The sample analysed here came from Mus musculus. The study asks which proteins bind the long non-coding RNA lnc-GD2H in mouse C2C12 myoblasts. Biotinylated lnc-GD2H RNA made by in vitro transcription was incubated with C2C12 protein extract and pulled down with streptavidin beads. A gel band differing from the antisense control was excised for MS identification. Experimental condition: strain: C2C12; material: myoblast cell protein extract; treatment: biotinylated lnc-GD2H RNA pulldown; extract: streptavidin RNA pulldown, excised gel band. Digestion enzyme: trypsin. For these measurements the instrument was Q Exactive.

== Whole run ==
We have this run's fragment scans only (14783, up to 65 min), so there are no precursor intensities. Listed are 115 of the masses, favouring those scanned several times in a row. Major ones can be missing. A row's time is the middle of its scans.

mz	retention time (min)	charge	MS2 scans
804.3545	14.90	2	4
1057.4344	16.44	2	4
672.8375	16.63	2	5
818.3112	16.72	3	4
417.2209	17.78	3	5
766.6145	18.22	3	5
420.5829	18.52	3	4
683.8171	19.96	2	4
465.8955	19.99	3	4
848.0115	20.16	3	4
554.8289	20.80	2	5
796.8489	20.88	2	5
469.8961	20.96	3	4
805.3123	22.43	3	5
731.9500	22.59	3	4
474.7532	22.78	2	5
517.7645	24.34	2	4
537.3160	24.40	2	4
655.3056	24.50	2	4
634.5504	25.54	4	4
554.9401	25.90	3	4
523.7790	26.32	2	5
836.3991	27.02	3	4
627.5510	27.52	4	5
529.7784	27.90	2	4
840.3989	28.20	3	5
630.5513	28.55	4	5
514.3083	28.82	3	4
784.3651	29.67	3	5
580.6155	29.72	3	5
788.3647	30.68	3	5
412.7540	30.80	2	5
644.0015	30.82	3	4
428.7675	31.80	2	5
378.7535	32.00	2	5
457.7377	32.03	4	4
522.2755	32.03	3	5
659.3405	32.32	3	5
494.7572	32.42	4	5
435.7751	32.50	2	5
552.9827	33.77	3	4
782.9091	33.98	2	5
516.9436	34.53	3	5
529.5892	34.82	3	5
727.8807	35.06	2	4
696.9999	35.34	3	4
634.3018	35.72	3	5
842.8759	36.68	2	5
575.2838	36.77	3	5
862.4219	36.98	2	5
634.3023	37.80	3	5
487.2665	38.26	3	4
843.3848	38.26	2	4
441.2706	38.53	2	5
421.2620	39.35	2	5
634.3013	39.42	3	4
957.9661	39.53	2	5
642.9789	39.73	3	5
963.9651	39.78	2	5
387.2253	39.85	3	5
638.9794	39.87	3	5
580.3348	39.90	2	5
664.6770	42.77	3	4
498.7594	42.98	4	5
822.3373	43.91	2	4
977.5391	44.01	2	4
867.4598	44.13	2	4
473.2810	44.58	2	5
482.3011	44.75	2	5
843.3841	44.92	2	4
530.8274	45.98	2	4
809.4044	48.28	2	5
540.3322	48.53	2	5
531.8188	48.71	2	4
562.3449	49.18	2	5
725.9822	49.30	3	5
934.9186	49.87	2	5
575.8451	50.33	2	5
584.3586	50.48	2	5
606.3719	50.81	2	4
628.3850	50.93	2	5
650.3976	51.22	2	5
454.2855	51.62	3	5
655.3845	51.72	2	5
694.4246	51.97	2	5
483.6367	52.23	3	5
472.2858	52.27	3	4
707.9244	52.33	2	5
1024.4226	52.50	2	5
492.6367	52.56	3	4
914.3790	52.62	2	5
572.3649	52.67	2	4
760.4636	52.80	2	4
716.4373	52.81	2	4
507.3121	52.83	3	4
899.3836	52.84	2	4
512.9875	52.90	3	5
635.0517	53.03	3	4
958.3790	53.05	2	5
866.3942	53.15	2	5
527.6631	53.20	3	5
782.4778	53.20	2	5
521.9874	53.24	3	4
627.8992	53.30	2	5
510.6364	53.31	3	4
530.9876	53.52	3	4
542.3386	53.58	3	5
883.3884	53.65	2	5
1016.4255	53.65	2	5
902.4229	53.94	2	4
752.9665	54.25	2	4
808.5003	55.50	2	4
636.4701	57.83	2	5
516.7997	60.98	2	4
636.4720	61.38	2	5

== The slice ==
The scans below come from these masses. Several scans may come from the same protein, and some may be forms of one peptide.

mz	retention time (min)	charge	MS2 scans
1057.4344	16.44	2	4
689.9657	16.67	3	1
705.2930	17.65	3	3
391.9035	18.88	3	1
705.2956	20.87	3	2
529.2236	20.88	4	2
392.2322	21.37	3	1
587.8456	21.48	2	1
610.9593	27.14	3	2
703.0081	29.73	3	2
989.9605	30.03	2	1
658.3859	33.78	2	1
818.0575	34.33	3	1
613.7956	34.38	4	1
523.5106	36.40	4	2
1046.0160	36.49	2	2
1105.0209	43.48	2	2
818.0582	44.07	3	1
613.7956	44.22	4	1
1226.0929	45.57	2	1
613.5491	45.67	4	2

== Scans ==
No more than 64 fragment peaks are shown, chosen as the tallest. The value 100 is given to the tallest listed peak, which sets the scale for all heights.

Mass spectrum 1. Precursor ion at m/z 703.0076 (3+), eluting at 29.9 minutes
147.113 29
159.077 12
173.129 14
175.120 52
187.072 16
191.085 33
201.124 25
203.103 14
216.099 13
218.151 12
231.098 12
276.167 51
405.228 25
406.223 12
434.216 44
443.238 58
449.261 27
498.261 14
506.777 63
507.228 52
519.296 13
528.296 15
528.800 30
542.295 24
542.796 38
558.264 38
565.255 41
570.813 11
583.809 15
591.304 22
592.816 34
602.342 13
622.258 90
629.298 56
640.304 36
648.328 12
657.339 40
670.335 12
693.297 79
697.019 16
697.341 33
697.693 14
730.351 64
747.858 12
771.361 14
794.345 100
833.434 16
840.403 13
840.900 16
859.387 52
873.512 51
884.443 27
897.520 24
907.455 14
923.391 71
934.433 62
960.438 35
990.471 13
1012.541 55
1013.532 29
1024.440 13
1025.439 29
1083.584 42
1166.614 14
Matches:
- KLQRELEDATETADAM(ox)NR: 0.99
Protein: Myosin-9 (Myh9, Q8VDD5)
Fragment ions:
159.077: int DA-CO
175.120: y1+
187.072: int DA
203.103: int TE-CO
231.098: int TE
443.238: y4-CH4SO+
449.261: b7++
498.261: b8-NH3++
506.777: b8++
507.228: y4+
542.295: b9++
558.264: y5-CH4SO+
583.809: b10-H2O++
592.816: b10++
622.258: y5+
629.298: y6-CH4SO+
648.328: b11-H2O++
657.339: b11++
693.297: y6+
697.341: p-NH3+++
730.351: y7-CH4SO+
794.345: y7+
859.387: y8-CH4SO+
897.520: b7+
923.391: y8+
960.438: y9-CH4SO+
1012.541: b8+
1024.440: y9+
1083.584: b9+
1166.614: b10-H2O+

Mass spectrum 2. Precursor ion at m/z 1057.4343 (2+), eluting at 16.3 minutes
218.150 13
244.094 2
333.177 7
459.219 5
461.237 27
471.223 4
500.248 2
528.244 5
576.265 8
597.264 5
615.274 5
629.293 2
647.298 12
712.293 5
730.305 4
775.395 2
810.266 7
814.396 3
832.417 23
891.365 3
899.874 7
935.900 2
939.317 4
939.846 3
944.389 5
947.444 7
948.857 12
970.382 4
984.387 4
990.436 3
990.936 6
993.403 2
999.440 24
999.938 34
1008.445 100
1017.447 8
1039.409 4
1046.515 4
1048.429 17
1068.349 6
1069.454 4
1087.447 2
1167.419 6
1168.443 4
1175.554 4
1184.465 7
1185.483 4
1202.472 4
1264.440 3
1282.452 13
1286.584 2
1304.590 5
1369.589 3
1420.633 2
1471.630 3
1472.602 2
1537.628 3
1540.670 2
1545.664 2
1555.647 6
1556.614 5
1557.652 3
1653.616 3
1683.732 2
Matches:
- KGTGDC(mmts)SDEEVDGKADGADAK: 0.99
Protein: Myosin-9 (Myh9, Q8VDD5)
Fragment ions:
218.150: y2+
244.094: int ADG
333.177: y3+
459.219: b5+
461.237: y5+
576.265: y6+
629.293: y7-H2O+
647.298: y7+
775.395: y8+
810.266: b8+
814.396: y9-H2O+
832.417: y9+
891.365: b18++
939.317: b9+
939.846: b19-H2O++
947.444: y10+
948.857: b19++
984.387: b20++
993.403: y20++
1046.515: y11+
1048.429: p-H2O++
1068.349: b10+
1167.419: b11+
1175.554: y12+
1264.440: b12-H2O+
1282.452: b12+
1286.584: y13-H2O+
1304.590: y13+
1653.616: b16+

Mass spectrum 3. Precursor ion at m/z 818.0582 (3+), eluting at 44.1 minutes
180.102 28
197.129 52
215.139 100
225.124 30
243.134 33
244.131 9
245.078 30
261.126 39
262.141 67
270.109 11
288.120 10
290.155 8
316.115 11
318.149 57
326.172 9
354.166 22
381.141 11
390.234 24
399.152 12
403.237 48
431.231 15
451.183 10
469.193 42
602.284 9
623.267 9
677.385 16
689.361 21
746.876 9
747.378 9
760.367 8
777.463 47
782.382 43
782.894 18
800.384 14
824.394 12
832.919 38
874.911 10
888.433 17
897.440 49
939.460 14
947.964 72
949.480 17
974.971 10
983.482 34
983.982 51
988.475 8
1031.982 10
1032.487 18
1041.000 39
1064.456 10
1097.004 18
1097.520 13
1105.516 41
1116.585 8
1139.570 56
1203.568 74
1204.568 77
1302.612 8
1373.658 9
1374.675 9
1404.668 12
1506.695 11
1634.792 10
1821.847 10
Matches:
- ELEDATETADAMNREVSSLKN(deam)K: 0.99
Protein: Myosin-9 (Myh9, Q8VDD5)
Fragment ions:
215.139: a2+
225.124: b2-H2O+
243.134: b2+
244.131: y2-H2O+
245.078: int ED
262.141: y2+
270.109: int DAT-H2O
288.120: int DAT
316.115: int EDA
354.166: b3-H2O+
390.234: y3+
469.193: b4-H2O+
677.385: y6+
689.361: y12++
746.876: y13++
747.378: y13++ isotope
832.919: y15++
888.433: y16-H2O++
897.440: y16++
947.964: y17++
974.971: y18-NH3++
983.482: y18++
983.982: y18++ isotope
1032.487: y19-NH3++
1041.000: y19++
1097.004: y20-NH3++
1105.516: y20++

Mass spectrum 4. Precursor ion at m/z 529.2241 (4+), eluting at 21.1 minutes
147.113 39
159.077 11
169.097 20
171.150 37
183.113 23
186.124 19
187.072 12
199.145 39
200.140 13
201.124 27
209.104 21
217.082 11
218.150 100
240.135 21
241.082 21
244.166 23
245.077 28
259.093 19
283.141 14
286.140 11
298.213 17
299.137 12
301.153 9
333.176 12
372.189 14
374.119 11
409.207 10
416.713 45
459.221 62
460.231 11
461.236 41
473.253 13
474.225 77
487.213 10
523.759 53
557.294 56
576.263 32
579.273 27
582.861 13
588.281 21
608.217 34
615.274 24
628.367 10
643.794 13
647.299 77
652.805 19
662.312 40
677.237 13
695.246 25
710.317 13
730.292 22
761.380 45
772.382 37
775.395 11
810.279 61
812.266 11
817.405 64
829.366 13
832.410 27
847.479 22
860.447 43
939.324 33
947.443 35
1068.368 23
The same neutral mass as scan 2, at another charge, but 5 min later. Shared peaks include that scan's y2+, y3+, y5+, y6+, y7+, y8+, y9+ and y10+.
Matches:
- KGTGDC(mmts)SDEEVDGKADGADAK: 0.99
Protein: Myosin-9 (Myh9, Q8VDD5)
Fragment ions:
147.113: y1+
159.077: int GT
169.097: b2-NH3+
186.124: b2+
187.072: int AD
200.140: y2-H2O+
201.124: y2-NH3+
217.082: int DE-CO
218.150: y2+
241.082: int EE-H2O
245.077: int DE
259.093: int EE
301.153: int DGK
333.176: y3+
372.189: int DGKA
374.119: int DEE
416.713: y9++
459.221: b5+
461.236: y5+
474.225: y10++
523.759: y11++
576.263: y6+
579.273: y12-H2O++
588.281: y12++
608.217: b6+
643.794: y13-H2O++
647.299: y7+
652.805: y13++
677.237: b7-H2O+
695.246: b7+
710.317: y14++
775.395: y8+
810.279: b8+
832.410: y9+
939.324: b9+
947.443: y10+
1068.368: b10+

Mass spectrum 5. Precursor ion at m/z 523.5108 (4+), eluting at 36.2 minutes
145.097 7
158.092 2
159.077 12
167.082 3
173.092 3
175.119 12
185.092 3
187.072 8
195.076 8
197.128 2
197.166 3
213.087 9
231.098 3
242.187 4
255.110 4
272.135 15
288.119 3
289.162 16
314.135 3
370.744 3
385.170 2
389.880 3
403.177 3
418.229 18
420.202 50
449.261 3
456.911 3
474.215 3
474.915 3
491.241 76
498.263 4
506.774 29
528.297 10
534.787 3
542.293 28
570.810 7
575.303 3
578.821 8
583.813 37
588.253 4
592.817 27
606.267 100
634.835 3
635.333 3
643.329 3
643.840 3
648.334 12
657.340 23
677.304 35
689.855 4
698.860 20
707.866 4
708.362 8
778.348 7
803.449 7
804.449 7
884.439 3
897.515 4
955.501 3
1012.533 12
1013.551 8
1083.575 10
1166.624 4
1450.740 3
Relative to scan 1, this peptide measures about 15.99 Da lighter. The peaks in common include scan 1's b7++, b8+, b8++, b9+, b9++, b10++, b11++ and y1+. Shifted by that mass: that scan's y4+ to 491.241, y5+ to 606.267, y6+ to 677.304, y7+ to 778.348.
Matches:
- KLQRELEDATETADAMNR: 0.99
Protein: Myosin-9 (Myh9, Q8VDD5)
Fragment ions:
145.097: int AT-CO
158.092: y1-NH3+
159.077: int DA-CO
173.092: int AT
175.119: y1+
187.072: int DA
213.087: int TE-H2O
231.098: int TE
242.187: b2+
272.135: y2-NH3+
288.119: int DAT
289.162: y2+
403.177: y3-NH3+
420.202: y3+
449.261: b7++
474.215: y4-NH3+
491.241: y4+
498.263: b8-NH3++
506.774: b8++
542.293: b9++
583.813: b10-H2O++
588.253: y5-H2O+
592.817: b10++
606.267: y5+
648.334: b11-H2O++
657.340: b11++
677.304: y6+
698.860: b12-H2O++
707.866: b12++
778.348: y7+
897.515: b7+
1012.533: b8+
1083.575: b9+
1166.624: b10-H2O+

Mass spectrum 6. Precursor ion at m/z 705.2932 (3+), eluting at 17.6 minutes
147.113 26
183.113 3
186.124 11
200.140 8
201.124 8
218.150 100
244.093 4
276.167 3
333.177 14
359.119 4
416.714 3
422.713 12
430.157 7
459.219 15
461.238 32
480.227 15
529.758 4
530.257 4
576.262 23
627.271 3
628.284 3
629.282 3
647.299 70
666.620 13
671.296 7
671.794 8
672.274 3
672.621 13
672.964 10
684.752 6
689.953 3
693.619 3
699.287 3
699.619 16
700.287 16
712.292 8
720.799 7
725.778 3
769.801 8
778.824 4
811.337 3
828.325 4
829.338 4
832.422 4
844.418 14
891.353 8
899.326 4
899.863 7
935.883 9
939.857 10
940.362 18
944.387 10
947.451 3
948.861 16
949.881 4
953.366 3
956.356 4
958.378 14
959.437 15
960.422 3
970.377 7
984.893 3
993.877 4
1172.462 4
Same neutral mass as scan 2, at another charge. The peaks in common include that scan's b19++, y2+, y3+, y5+, y6+, y7+, y9+ and y10+.
Matches:
- KGTGDC(mmts)SDEEVDGKADGADAK: 0.99
Protein: Myosin-9 (Myh9, Q8VDD5)
Fragment ions:
147.113: y1+
186.124: b2+
200.140: y2-H2O+
201.124: y2-NH3+
218.150: y2+
244.093: int ADG
333.177: y3+
359.119: int DGAD
416.714: y9++
459.219: b5+
461.238: y5+
576.262: y6+
629.282: y7-H2O+
647.299: y7+
699.287: p-H2O+++
699.619: p-NH3+++
725.778: b14-NH3++
769.801: b15++
828.325: y16++
832.422: y9+
891.353: b18++
939.857: b19-H2O++
940.362: b19-NH3++
947.451: y10+
948.861: b19++
956.356: y19-NH3++
984.893: y20-NH3++

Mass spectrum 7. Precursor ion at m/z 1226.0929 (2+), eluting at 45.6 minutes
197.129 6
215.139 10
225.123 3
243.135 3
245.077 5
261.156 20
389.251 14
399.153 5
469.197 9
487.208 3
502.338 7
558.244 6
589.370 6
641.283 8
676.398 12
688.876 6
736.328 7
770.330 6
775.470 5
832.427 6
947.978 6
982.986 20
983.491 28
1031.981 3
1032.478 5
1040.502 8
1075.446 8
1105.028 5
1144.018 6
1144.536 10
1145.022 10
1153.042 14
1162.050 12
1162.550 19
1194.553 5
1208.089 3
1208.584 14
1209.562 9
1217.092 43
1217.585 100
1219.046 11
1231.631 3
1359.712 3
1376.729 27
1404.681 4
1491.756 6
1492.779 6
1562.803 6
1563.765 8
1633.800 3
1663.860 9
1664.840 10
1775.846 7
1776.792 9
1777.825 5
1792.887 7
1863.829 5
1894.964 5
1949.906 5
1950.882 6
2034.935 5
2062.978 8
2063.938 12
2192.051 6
Compared with scan 3, the neutral mass is about 0.98 Da lighter. Recurring here: scan 3's b2+. Moved by the same mass, divided by the ion's charge: scan 3's y2+ to 261.156, y3+ to 389.251, y6+ to 676.398, y12++ to 688.876, y15++ to 832.427.
Matches:
- ELEDATETADAMNREVSSLKNK: 0.99
Protein: Myosin-9 (Myh9, Q8VDD5)
Fragment ions:
215.139: a2+
225.123: b2-H2O+
243.135: b2+
245.077: int ED
261.156: y2+
389.251: y3+
469.197: b4-H2O+
487.208: b4+
502.338: y4+
558.244: b5+
589.370: y5+
641.283: b6-H2O+
676.398: y6+
688.876: y12++
770.330: b7-H2O+
775.470: y7+
832.427: y15++
982.986: y18++
983.491: y18++ isotope
1031.981: b19++
1032.478: b19++ isotope
1040.502: y19++
1075.446: b10+
1105.028: y20++
1144.018: b21-H2O++
1144.536: b21-NH3++
1153.042: b21++
1217.092: p-H2O++
1217.585: p-NH3++
1359.712: y12-NH3+
1376.729: y12+
1491.756: y13+
1562.803: y14+
1663.860: y15+
1775.846: y16-NH3+
1792.887: y16+
2062.978: y19-NH3+
2192.051: y20-NH3+

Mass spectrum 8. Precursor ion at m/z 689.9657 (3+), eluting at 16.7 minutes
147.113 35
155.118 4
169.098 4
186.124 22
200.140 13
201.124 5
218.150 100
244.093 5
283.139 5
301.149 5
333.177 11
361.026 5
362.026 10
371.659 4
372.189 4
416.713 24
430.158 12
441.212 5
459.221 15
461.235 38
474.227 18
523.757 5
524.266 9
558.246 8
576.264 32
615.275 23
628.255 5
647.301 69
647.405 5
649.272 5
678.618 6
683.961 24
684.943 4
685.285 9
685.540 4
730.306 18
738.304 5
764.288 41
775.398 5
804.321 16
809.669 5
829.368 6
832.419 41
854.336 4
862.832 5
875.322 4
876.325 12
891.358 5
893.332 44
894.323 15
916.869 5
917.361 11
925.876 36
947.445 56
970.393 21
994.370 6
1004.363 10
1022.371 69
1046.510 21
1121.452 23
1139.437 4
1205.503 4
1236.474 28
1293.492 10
Compared with scan 2, the neutral mass is about 45.98 Da lighter. The peaks in common include scan 2's y3+, y5+, y6+, y7+, y8+, y9+, y10+ and y11+. Shifted by that mass: scan 2's b8+ to 764.288, b9+ to 893.332, b10+ to 1022.371, b11+ to 1121.452, b12+ to 1236.474.
Matches:
- KGTGDCSDEEVDGKADGADAK: 0.99
Protein: Myosin-9 (Myh9, Q8VDD5)
Fragment ions:
147.113: y1+
169.098: b2-NH3+
186.124: b2+
200.140: y2-H2O+
201.124: y2-NH3+
218.150: y2+
244.093: int ADG
301.149: int DGK
333.177: y3+
372.189: int DGKA
416.713: y9++
441.212: b5-H2O+
459.221: b5+
461.235: y5+
474.227: y10++
523.757: y11++
558.246: y6-H2O+
576.264: y6+
628.255: y19+++
647.301: y7+
683.961: p-H2O+++
738.304: b15-NH3++
764.288: b8+
775.398: y8+
804.321: b16++
832.419: y9+
854.336: y17-NH3++
875.322: b9-H2O+
891.358: y18++
893.332: b9+
916.869: b19-H2O++
917.361: b19-NH3++
925.876: b19++
947.445: y10+
970.393: y20++
1004.363: b10-H2O+
1022.371: b10+
1046.510: y11+
1121.452: b11+
1236.474: b12+
1293.492: b13+

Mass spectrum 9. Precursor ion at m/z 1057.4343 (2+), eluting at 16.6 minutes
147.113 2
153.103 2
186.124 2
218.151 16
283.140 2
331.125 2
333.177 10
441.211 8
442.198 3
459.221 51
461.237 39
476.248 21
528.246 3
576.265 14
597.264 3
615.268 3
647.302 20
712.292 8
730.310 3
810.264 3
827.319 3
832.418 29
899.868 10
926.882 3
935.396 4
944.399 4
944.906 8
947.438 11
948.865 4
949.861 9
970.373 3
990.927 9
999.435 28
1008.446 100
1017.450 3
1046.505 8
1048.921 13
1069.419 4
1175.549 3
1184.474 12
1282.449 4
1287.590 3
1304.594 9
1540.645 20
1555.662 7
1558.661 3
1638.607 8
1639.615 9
Same precursor as scan 2 and at about the same time. The peaks in common include scan 2's y5+, y6+, y7+, y9+, y10+, y11+, y12+ and y13+.
Matches:
- KGTGDC(mmts)SDEEVDGKADGADAK: 0.99
Protein: Myosin-9 (Myh9, Q8VDD5)
Fragment ions:
147.113: y1+
186.124: b2+
218.151: y2+
331.125: int GTGD
333.177: y3+
441.211: b5-H2O+
442.198: b5-NH3+
459.221: b5+
461.237: y5+
576.265: y6+
647.302: y7+
810.264: b8+
827.319: b16++
832.418: y9+
947.438: y10+
948.865: b19++
1046.505: y11+
1048.921: p-NH3++
1175.549: y12+
1282.449: b12+
1287.590: y13-NH3+
1304.594: y13+
1638.607: y16-NH3+
1639.615: y16-NH3+ isotope

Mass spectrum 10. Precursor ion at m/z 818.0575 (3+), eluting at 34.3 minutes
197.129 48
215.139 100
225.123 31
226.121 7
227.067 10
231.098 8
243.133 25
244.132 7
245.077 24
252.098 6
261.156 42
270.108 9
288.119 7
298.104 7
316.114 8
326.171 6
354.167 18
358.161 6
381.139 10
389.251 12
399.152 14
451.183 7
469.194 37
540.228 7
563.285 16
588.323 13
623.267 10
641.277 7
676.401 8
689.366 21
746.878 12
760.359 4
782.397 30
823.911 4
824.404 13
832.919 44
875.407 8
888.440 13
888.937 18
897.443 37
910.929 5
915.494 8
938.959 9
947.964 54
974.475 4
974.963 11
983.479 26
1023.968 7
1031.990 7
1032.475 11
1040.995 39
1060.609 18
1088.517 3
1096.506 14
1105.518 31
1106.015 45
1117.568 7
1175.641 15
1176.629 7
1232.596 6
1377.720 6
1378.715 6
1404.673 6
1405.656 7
The same precursor as scan 3, but 10 min earlier. A modification may sit on another residue here, which would move the fragments between the two sites. Shared peaks include scan 3's y12++, y13++, y15++, y16++, y17++, y18++, y19++ and y20++.
Matches:
- ELEDATETADAMN(deam)REVSSLKNK: 0.98
Protein: Myosin-9 (Myh9, Q8VDD5)
Fragment ions:
215.139: a2+
225.123: b2-H2O+
227.067: int ED-H2O
231.098: int TE
243.133: b2+
244.132: y2-NH3+
245.077: int ED
261.156: y2+
270.108: int DAT-H2O
288.119: int DAT
298.104: int EDA-H2O
316.114: int EDA
354.167: b3-H2O+
358.161: int LED
389.251: y3+
469.194: b4-H2O+
540.228: b5-H2O+
588.323: y10++
641.277: b6-H2O+
676.401: y6+
689.366: y12++
746.878: y13++
782.397: y14++
823.911: y15-H2O++
824.404: y15-NH3++
832.919: y15++
888.440: y16-H2O++
888.937: y16-H2O++ isotope
897.443: y16++
938.959: y17-H2O++
947.964: y17++
974.475: y18-H2O++
974.963: y18-NH3++
983.479: y18++
1031.990: y19-H2O++
1040.995: y19++
1060.609: y9+
1096.506: b20++
1105.518: y20++
1106.015: y20++ isotope
1175.641: y10+
1377.720: y12+
1378.715: y12+ isotope

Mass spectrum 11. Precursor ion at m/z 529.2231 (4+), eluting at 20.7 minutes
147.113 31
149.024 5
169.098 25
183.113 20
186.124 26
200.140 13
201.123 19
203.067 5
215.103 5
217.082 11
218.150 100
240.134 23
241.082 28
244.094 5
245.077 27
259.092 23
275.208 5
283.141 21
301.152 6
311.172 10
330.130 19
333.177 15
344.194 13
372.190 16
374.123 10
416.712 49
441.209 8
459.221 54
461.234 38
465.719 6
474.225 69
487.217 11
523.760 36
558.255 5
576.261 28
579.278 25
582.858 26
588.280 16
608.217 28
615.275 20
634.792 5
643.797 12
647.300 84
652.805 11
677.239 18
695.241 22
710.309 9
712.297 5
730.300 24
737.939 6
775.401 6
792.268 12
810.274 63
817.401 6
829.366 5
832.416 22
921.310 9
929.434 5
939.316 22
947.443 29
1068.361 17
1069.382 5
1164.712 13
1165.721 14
The same precursor as scan 4 and at about the same time. Recurring here: scan 4's y9+, y9++, y10+, y10++, y11++, y12++, y13++ and y14++.
Matches:
- KGTGDC(mmts)SDEEVDGKADGADAK: 0.99
Protein: Myosin-9 (Myh9, Q8VDD5)
Fragment ions:
147.113: y1+
169.098: b2-NH3+
186.124: b2+
200.140: y2-H2O+
201.123: y2-NH3+
203.067: int SD
215.103: int VD
217.082: int DE-CO
218.150: y2+
241.082: int EE-H2O
244.094: int ADG
245.077: int DE
259.092: int EE
301.152: int DGK
333.177: y3+
344.194: b4+
372.190: int DGKA
374.123: int DEE
416.712: y9++
441.209: b5-H2O+
459.221: b5+
461.234: y5+
474.225: y10++
523.760: y11++
558.255: y6-H2O+
576.261: y6+
579.278: y12-H2O++
588.280: y12++
608.217: b6+
643.797: y13-H2O++
647.300: y7+
652.805: y13++
677.239: b7-H2O+
710.309: y14++
775.401: y8+
792.268: b8-H2O+
810.274: b8+
832.416: y9+
921.310: b9-H2O+
929.434: y10-H2O+
939.316: b9+
947.443: y10+
1068.361: b10+

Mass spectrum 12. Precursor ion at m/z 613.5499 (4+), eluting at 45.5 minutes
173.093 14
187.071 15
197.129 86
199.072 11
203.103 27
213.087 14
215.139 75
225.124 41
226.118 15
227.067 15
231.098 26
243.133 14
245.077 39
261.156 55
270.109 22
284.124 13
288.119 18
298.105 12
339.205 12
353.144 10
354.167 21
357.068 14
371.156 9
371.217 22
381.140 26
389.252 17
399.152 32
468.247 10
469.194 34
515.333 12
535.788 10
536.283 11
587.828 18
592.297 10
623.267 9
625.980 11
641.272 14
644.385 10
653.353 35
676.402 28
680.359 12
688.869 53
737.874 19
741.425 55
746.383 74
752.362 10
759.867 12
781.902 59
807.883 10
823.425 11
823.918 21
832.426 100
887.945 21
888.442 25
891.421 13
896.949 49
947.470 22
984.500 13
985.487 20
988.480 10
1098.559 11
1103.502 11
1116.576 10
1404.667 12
Same neutral mass as scan 7, in a different charge state and at about the same time. Recurring here: scan 7's b2+, y2+, y3+, y6+, y12++ and y15++.
Matches:
- ELEDATETADAMNREVSSLKNK: 0.99
Protein: Myosin-9 (Myh9, Q8VDD5)
Fragment ions:
173.093: int AT
187.071: int DA
197.129: y5+++
203.103: int TE-CO
213.087: int TE-H2O
215.139: a2+
225.124: b2-H2O+
227.067: int ED-H2O
231.098: int TE
243.133: b2+
245.077: int ED
261.156: y2+
270.109: int DAT-H2O
288.119: int DAT
354.167: b3-H2O+
389.252: y3+
469.194: b4-H2O+
587.828: y10++
641.272: b6-H2O+
653.353: y11++
676.402: y6+
680.359: y12-NH3++
688.869: y12++
737.874: y13-NH3++
746.383: y13++
781.902: y14++
823.425: y15-H2O++
823.918: y15-NH3++
832.426: y15++
887.945: y16-H2O++
888.442: y16-NH3++
896.949: y16++
947.470: y17++

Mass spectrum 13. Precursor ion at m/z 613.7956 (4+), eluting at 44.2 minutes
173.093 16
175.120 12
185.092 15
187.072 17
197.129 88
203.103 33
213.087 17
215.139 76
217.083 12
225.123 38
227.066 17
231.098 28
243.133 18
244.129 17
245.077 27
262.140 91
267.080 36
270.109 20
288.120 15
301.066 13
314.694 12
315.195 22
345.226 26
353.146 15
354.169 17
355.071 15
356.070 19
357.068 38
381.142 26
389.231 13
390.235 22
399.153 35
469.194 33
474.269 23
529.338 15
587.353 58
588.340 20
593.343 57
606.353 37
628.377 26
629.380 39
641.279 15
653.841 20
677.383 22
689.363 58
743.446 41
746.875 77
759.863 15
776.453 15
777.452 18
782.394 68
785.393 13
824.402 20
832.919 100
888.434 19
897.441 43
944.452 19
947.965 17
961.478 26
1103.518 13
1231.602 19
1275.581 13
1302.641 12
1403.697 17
Same neutral mass as scan 3, at another charge and at about the same time. Shared peaks include that scan's y2+, y3+, y6+, y12++, y13++, y15++, y16++ and y17++.
Matches:
- ELEDATETADAMNREVSSLKN(deam)K: 0.99
Protein: Myosin-9 (Myh9, Q8VDD5)
Fragment ions:
173.093: int AT
187.072: int DA
203.103: int TE-CO
213.087: int TE-H2O
215.139: a2+
217.083: int ED-CO
225.123: b2-H2O+
227.066: int ED-H2O
231.098: int TE
243.133: b2+
244.129: y2-H2O+
245.077: int ED
262.140: y2+
270.109: int DAT-H2O
288.120: int DAT
354.169: b3-H2O+
390.235: y3+
469.194: b4-H2O+
641.279: b6-H2O+
653.841: y11++
677.383: y6+
689.363: y12++
746.875: y13++
776.453: y7+
782.394: y14++
824.402: y15-NH3++
832.919: y15++
888.434: y16-H2O++
897.441: y16++
947.965: y17++

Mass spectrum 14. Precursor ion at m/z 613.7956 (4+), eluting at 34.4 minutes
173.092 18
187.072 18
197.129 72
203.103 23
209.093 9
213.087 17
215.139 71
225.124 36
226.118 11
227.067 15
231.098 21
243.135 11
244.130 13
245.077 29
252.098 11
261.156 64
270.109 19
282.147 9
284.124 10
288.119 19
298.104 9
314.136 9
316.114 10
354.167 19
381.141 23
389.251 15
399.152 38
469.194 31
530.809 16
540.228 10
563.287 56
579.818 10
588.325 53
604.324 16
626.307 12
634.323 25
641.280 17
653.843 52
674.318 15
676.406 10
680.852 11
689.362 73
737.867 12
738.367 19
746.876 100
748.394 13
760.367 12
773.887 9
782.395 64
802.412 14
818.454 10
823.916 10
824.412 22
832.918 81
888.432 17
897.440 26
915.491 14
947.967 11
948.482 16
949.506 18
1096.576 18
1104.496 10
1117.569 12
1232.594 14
Same precursor as scan 13, but 10 min earlier. A modification may sit on another residue here, which would move the fragments between the two sites. Recurring here: scan 13's b2+, y11++, y12++, y13++, y14++, y15++, y16++ and y17++.
Matches:
- ELEDATETADAMN(deam)REVSSLKNK: 0.98
Protein: Myosin-9 (Myh9, Q8VDD5)
Fragment ions:
173.092: int AT
187.072: int DA
197.129: y5+++
203.103: int TE-CO
213.087: int TE-H2O
215.139: a2+
225.124: b2-H2O+
227.067: int ED-H2O
231.098: int TE
243.135: b2+
244.130: y2-NH3+
245.077: int ED
261.156: y2+
270.109: int DAT-H2O
288.119: int DAT
298.104: int EDA-H2O
316.114: int EDA
354.167: b3-H2O+
389.251: y3+
469.194: b4-H2O+
530.809: y9++
540.228: b5-H2O+
588.325: y10++
641.280: b6-H2O+
653.843: y11++
676.406: y6+
680.852: y12-NH3++
689.362: y12++
737.867: y13-H2O++
738.367: y13-NH3++
746.876: y13++
773.887: y14-NH3++
782.395: y14++
823.916: y15-H2O++
824.412: y15-NH3++
832.918: y15++
888.432: y16-H2O++
897.440: y16++
947.967: y17++

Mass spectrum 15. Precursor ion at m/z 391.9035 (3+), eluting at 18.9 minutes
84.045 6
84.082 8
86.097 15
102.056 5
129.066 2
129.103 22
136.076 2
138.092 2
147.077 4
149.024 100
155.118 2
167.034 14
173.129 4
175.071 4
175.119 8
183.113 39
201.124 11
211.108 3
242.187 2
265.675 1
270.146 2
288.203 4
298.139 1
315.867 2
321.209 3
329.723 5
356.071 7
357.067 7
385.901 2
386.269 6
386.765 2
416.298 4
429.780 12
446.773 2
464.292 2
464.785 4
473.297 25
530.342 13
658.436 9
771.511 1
Matches:
- EVSSLKNKLR: 0.99
Protein: Myosin-9 (Myh9, Q8VDD5)
Fragment ions:
84.045: immonium E-H2O
84.082: immonium K-NH3
86.097: immonium L/I
102.056: a1+
175.119: y1+
201.124: a2+
211.108: b2-H2O+
265.675: y4++
288.203: y2+
298.139: b3-H2O+
315.867: y8+++
321.209: y5-NH3++
329.723: y5++
385.901: p-H2O+++
386.269: y6++
416.298: y3+
429.780: y7++
464.292: y8-H2O++
464.785: y8-NH3++
473.297: y8++
530.342: y4+
658.436: y5+

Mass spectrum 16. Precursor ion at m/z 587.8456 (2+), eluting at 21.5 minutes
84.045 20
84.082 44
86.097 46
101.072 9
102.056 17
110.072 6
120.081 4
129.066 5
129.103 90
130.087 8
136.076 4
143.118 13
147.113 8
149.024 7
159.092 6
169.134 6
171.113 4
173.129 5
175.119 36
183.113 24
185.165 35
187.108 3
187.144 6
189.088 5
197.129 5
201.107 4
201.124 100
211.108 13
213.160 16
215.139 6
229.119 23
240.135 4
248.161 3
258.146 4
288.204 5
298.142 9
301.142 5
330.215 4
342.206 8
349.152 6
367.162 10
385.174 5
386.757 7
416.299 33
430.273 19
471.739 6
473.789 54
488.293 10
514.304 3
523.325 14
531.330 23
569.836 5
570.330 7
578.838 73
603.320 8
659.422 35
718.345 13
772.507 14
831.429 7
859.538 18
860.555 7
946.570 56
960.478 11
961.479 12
Relative to scan 15, the neutral mass is about 0.99 Da heavier. The peaks in common include scan 15's y1+, y2+ and y3+. Moved by the same mass, divided by the ion's charge: scan 15's y4+ to 531.330, y5+ to 659.422, y5++ to 330.215, y6++ to 386.757, y7++ to 430.273.
Matches:
- EVSSLKN(deam)KLR: 0.99
Protein: Myosin-9 (Myh9, Q8VDD5)
Fragment ions:
84.045: immonium E-H2O
84.082: immonium K-NH3
86.097: immonium L/I
102.056: a1+
175.119: y1+
187.108: int VS
201.124: a2+
211.108: b2-H2O+
229.119: b2+
288.204: y2+
298.142: b3-H2O+
330.215: y5++
385.174: b4-H2O+
386.757: y6++
416.299: y3+
430.273: y7++
473.789: y8++
514.304: y4-NH3+
523.325: y9++
531.330: y4+
578.838: p-H2O++
659.422: y5+
772.507: y6+
859.538: y7+
946.570: y8+

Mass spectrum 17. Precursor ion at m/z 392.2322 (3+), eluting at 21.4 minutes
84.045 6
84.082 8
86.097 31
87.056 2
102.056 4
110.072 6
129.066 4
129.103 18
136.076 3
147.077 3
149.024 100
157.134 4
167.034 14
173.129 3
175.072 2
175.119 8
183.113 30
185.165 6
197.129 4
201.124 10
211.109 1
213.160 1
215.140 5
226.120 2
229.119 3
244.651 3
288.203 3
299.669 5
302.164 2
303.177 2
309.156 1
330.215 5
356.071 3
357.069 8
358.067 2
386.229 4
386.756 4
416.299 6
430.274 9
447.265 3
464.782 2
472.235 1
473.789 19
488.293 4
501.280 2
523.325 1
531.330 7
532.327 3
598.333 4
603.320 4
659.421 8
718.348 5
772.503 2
Same neutral mass as scan 16, in a different charge state and at about the same time. The peaks in common include that scan's y4+, y5+, y5++, y6+, y6++, y7++, y8++ and y9++.
Matches:
- EVSSLKN(deam)KLR: 0.99
Protein: Myosin-9 (Myh9, Q8VDD5)
Fragment ions:
84.045: immonium E-H2O
84.082: immonium K-NH3
86.097: immonium L/I
102.056: a1+
175.119: y1+
201.124: a2+
211.109: b2-H2O+
229.119: b2+
288.203: y2+
330.215: y5++
386.229: p-H2O+++
386.756: y6++
416.299: y3+
430.274: y7++
464.782: y8-H2O++
473.789: y8++
523.325: y9++
531.330: y4+
659.421: y5+
772.503: y6+

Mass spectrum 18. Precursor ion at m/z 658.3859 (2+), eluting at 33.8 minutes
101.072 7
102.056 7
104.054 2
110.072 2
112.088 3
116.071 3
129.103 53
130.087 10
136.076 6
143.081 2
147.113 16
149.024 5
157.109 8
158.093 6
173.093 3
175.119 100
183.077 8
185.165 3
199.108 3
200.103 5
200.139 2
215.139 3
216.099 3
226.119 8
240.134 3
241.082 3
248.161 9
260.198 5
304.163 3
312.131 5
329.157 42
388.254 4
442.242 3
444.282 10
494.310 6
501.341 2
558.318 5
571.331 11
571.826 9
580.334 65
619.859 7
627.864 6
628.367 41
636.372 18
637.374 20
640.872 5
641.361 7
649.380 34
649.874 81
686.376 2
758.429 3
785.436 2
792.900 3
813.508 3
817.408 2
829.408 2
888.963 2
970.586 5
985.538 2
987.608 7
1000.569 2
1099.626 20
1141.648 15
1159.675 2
Matches:
- RGDLPFVVTRR: 0.99
Protein: Myosin-9 (Myh9, Q8VDD5)
Fragment ions:
112.088: immonium R-NH3
157.109: y1-H2O+
158.093: y1-NH3+
175.119: y1+
312.131: b3-NH3+
329.157: b3+
442.242: b4+
494.310: y8++
571.331: b10++
571.826: y10-NH3++
580.334: y10++
649.380: p-H2O++
649.874: p-NH3++
785.436: b7+
970.586: y8-NH3+
985.538: b9+
987.608: y8+
1141.648: b10+
1159.675: y10+
Likely co-fragmented peptide: AQKDEEKM(ox)EIQEIQLK/3 at m/z 659.34, with y1+ 147.113, b2+ 200.103, y2+ 260.198, y3+ 388.254, y4+ 501.341, b7+ 829.408, y8+ 1000.569

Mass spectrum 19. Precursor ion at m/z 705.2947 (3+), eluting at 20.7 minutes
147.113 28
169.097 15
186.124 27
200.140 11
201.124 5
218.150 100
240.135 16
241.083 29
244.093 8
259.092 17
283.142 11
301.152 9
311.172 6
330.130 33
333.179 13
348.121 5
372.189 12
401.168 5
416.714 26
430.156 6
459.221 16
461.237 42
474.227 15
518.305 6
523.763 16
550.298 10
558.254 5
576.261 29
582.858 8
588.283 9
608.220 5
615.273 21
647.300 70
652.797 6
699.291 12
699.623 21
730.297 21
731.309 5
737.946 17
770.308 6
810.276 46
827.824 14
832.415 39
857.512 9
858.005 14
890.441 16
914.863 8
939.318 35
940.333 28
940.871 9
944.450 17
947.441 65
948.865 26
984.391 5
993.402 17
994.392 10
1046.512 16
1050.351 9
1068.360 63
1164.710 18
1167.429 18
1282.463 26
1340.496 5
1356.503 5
Same neutral mass as scan 11, in a different charge state and at about the same time. Shared peaks include scan 11's y7+, y9+, y9++, y10+, y10++, y11++, y12++ and y13++.
Matches:
- KGTGDC(mmts)SDEEVDGKADGADAK: 0.99
Protein: Myosin-9 (Myh9, Q8VDD5)
Fragment ions:
147.113: y1+
169.097: b2-NH3+
186.124: b2+
200.140: y2-H2O+
201.124: y2-NH3+
218.150: y2+
241.083: int EE-H2O
244.093: int ADG
259.092: int EE
301.152: int DGK
333.179: y3+
372.189: int DGKA
401.168: int EVDG
416.714: y9++
459.221: b5+
461.237: y5+
474.227: y10++
523.763: y11++
558.254: y6-H2O+
576.261: y6+
588.283: y12++
608.220: b6+
647.300: y7+
652.797: y13++
699.291: p-H2O+++
699.623: p-NH3+++
810.276: b8+
832.415: y9+
939.318: b9+
947.441: y10+
948.865: b19++
984.391: b20++
993.402: y20++
1046.512: y11+
1050.351: b10-H2O+
1068.360: b10+
1167.429: b11+
1282.463: b12+

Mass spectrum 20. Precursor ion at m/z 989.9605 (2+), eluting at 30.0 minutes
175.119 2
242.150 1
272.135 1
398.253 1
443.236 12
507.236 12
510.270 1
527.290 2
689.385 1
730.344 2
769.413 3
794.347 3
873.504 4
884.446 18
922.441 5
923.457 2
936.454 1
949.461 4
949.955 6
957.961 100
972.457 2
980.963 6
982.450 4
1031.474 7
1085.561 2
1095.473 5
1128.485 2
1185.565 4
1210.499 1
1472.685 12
Against scan 1, the neutral mass is about 128.09 Da lighter. Recurring here: that scan's y1+, y4+ and y7+. Moved by the same mass: that scan's b7+ to 769.413 (b6+ here), b8+ to 884.446 (b7+ here).
Matches:
- LQRELEDATETADAM(ox)NR: 0.99
Protein: Myosin-9 (Myh9, Q8VDD5)
Fragment ions:
175.119: y1+
242.150: b2+
272.135: y2-NH3+
398.253: b3+
443.236: y4-CH4SO+
507.236: y4+
510.270: b4-NH3+
527.290: b4+
730.344: y7-CH4SO+
769.413: b6+
794.347: y7+
884.446: b7+
957.961: p-CH4SO++
980.963: p-H2O++
1031.474: y10-CH4SO+
1095.473: y10+
1185.565: b10+
1210.499: y11+
1472.685: b13+

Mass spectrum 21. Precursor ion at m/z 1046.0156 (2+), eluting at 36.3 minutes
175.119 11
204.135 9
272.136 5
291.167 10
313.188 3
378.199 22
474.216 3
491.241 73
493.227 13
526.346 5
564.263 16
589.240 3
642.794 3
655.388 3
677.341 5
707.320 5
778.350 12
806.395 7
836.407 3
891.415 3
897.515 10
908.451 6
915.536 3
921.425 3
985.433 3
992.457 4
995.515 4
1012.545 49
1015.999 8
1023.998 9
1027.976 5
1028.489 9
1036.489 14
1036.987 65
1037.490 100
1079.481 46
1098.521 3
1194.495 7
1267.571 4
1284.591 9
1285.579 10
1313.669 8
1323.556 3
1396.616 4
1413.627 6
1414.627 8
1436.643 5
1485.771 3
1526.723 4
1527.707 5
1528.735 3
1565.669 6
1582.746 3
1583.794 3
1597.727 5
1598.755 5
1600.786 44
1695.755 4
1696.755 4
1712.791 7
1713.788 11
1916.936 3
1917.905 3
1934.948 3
Same neutral mass as scan 5, at another charge and at about the same time. Shared peaks include that scan's b7+, b8+, y1+, y4+ and y7+.
Matches:
- KLQRELEDATETADAMNR: 0.99
Protein: Myosin-9 (Myh9, Q8VDD5)
Fragment ions:
175.119: y1+
272.136: y2-NH3+
474.216: y4-NH3+
491.241: y4+
526.346: b4+
589.240: y5-NH3+
655.388: b5+
778.350: y7+
836.407: b15++
897.515: b7+
995.515: b8-NH3+
1012.545: b8+
1037.490: p-NH3++
1079.481: y10+
1194.495: y11+
1313.669: b11+
1323.556: y12+
1436.643: y13+
1485.771: b13+
1565.669: y14+
1582.746: b14-H2O+
1600.786: b14+
1916.936: b17+
Likely co-fragmented peptide: QAQQERDELADEIANSSGK/2 at m/z 1045.00, with y2+ 204.135, y3+ 291.167, y4+ 378.199, b8+ 985.433, b9+ 1098.521, b11+ 1284.591, b12+ 1413.627

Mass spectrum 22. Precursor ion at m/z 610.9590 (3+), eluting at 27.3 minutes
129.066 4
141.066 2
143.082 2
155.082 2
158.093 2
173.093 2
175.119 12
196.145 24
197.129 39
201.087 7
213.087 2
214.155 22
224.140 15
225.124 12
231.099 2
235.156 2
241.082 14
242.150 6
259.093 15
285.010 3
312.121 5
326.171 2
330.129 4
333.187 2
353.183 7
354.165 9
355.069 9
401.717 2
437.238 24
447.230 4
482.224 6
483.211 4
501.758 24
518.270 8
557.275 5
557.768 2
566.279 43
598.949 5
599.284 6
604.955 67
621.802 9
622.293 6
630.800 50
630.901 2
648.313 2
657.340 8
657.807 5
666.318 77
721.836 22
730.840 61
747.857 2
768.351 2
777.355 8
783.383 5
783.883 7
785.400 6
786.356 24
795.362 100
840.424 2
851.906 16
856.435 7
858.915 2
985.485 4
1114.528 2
Matches:
- QLEEAEEEAQRANASR: 0.99
Protein: Myosin-9 (Myh9, Q8VDD5)
Fragment ions:
158.093: y1-NH3+
173.093: int EA-CO
175.119: y1+
201.087: int EA
214.155: a2+
224.140: b2-H2O+
225.124: b2-NH3+
231.099: int EE-CO
241.082: int EE-H2O
242.150: b2+
259.093: int EE
312.121: int EEA-H2O
330.129: int EEA
333.187: y3+
353.183: b3-H2O+
354.165: b3-NH3+
401.717: y7++
437.238: y8++
447.230: y4+
482.224: b4-H2O+
483.211: b4-NH3+
501.758: y9++
518.270: y5+
557.275: y10-H2O++
557.768: y10-NH3++
566.279: y10++
604.955: p-H2O+++
621.802: y11-H2O++
622.293: y11-NH3++
630.800: y11++
657.340: y6-NH3+
657.807: y12-NH3++
666.318: y12++
721.836: y13-H2O++
730.840: y13++
785.400: y7-NH3+
786.356: y14-H2O++
795.362: y14++
851.906: y15++
856.435: y8-NH3+
985.485: y9-NH3+
1114.528: y10-NH3+

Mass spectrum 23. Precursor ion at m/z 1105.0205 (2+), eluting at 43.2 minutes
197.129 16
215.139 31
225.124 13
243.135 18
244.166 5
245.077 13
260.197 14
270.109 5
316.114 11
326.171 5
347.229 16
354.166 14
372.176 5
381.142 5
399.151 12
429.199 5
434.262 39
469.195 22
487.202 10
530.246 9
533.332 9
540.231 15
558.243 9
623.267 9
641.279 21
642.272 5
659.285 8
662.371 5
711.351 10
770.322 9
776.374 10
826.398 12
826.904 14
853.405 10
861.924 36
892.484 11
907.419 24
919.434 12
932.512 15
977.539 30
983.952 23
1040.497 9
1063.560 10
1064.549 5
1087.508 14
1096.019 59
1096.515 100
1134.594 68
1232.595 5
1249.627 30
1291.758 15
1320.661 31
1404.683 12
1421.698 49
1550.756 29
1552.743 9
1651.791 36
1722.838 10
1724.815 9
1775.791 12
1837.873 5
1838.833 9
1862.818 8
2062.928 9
Against scan 12, the neutral mass is about 242.14 Da lighter. The peaks in common include scan 12's b2+. Moved by the same mass, divided by the ion's charge: scan 12's y6+ to 434.262 (y4+ here), y15++ to 711.351 (y13++ here), y17++ to 826.398 (y15++ here).
Matches:
- ELEDATETADAMNREVSSLK: 0.99
Protein: Myosin-9 (Myh9, Q8VDD5)
Fragment ions:
215.139: a2+
225.124: b2-H2O+
243.135: b2+
245.077: int ED
260.197: y2+
316.114: int EDA
347.229: y3+
354.166: b3-H2O+
372.176: b3+
429.199: int LEDA
434.262: y4+
469.195: b4-H2O+
487.202: b4+
530.246: a5+
533.332: y5+
540.231: b5-H2O+
558.243: b5+
641.279: b6-H2O+
659.285: b6+
662.371: y6+
711.351: y13++
770.322: b7-H2O+
826.398: y15++
826.904: y15++ isotope
853.405: y16-NH3++
861.924: y16++
919.434: y17++
932.512: y8+
983.952: y18++
1040.497: y19++
1063.560: y9+
1096.019: p-H2O++
1096.515: p-NH3++
1134.594: y10+
1232.595: y11-NH3+
1249.627: y11+
1320.661: y12+
1404.683: y13-NH3+
1421.698: y13+
1550.756: y14+
1651.791: y15+
1722.838: y16+
1775.791: b16+
1837.873: y17+
1862.818: b17+
2062.928: b19+

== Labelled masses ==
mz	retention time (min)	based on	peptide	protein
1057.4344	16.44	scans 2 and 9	KGTGDC(mmts)SDEEVDGKADGADAK	Myh9
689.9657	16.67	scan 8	KGTGDCSDEEVDGKADGADAK	Myh9
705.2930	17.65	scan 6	KGTGDC(mmts)SDEEVDGKADGADAK	Myh9
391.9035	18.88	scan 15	EVSSLKNKLR	Myh9
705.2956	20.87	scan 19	KGTGDC(mmts)SDEEVDGKADGADAK	Myh9
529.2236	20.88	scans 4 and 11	KGTGDC(mmts)SDEEVDGKADGADAK	Myh9
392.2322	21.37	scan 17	EVSSLKN(deam)KLR	Myh9
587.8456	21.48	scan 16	EVSSLKN(deam)KLR	Myh9
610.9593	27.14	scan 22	QLEEAEEEAQRANASR	Myh9
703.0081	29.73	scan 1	KLQRELEDATETADAM(ox)NR	Myh9
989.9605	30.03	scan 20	LQRELEDATETADAM(ox)NR	Myh9
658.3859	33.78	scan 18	RGDLPFVVTRR	Myh9
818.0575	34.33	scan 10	ELEDATETADAMN(deam)REVSSLKNK	Myh9
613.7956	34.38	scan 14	ELEDATETADAMN(deam)REVSSLKNK	Myh9
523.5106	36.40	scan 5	KLQRELEDATETADAMNR	Myh9
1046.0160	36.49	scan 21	KLQRELEDATETADAMNR	Myh9
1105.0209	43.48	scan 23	ELEDATETADAMNREVSSLK	Myh9
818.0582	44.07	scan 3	ELEDATETADAMNREVSSLKN(deam)K	Myh9
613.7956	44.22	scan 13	ELEDATETADAMNREVSSLKN(deam)K	Myh9
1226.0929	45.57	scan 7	ELEDATETADAMNREVSSLKNK	Myh9
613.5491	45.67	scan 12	ELEDATETADAMNREVSSLKNK	Myh9

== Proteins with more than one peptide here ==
- Scans 1, 2, 3, 4, 5, 6, 7, 8, 9, 10, 11, 12, 13, 14, 15, 16, 17, 18, 19, 20, 21, 22 and 23: 8 peptides of Myosin-9 (Myh9, Q8VDD5). These scans cover residues 1878-1893, 1895-1933 and 1937-1957 of its 1960 residues.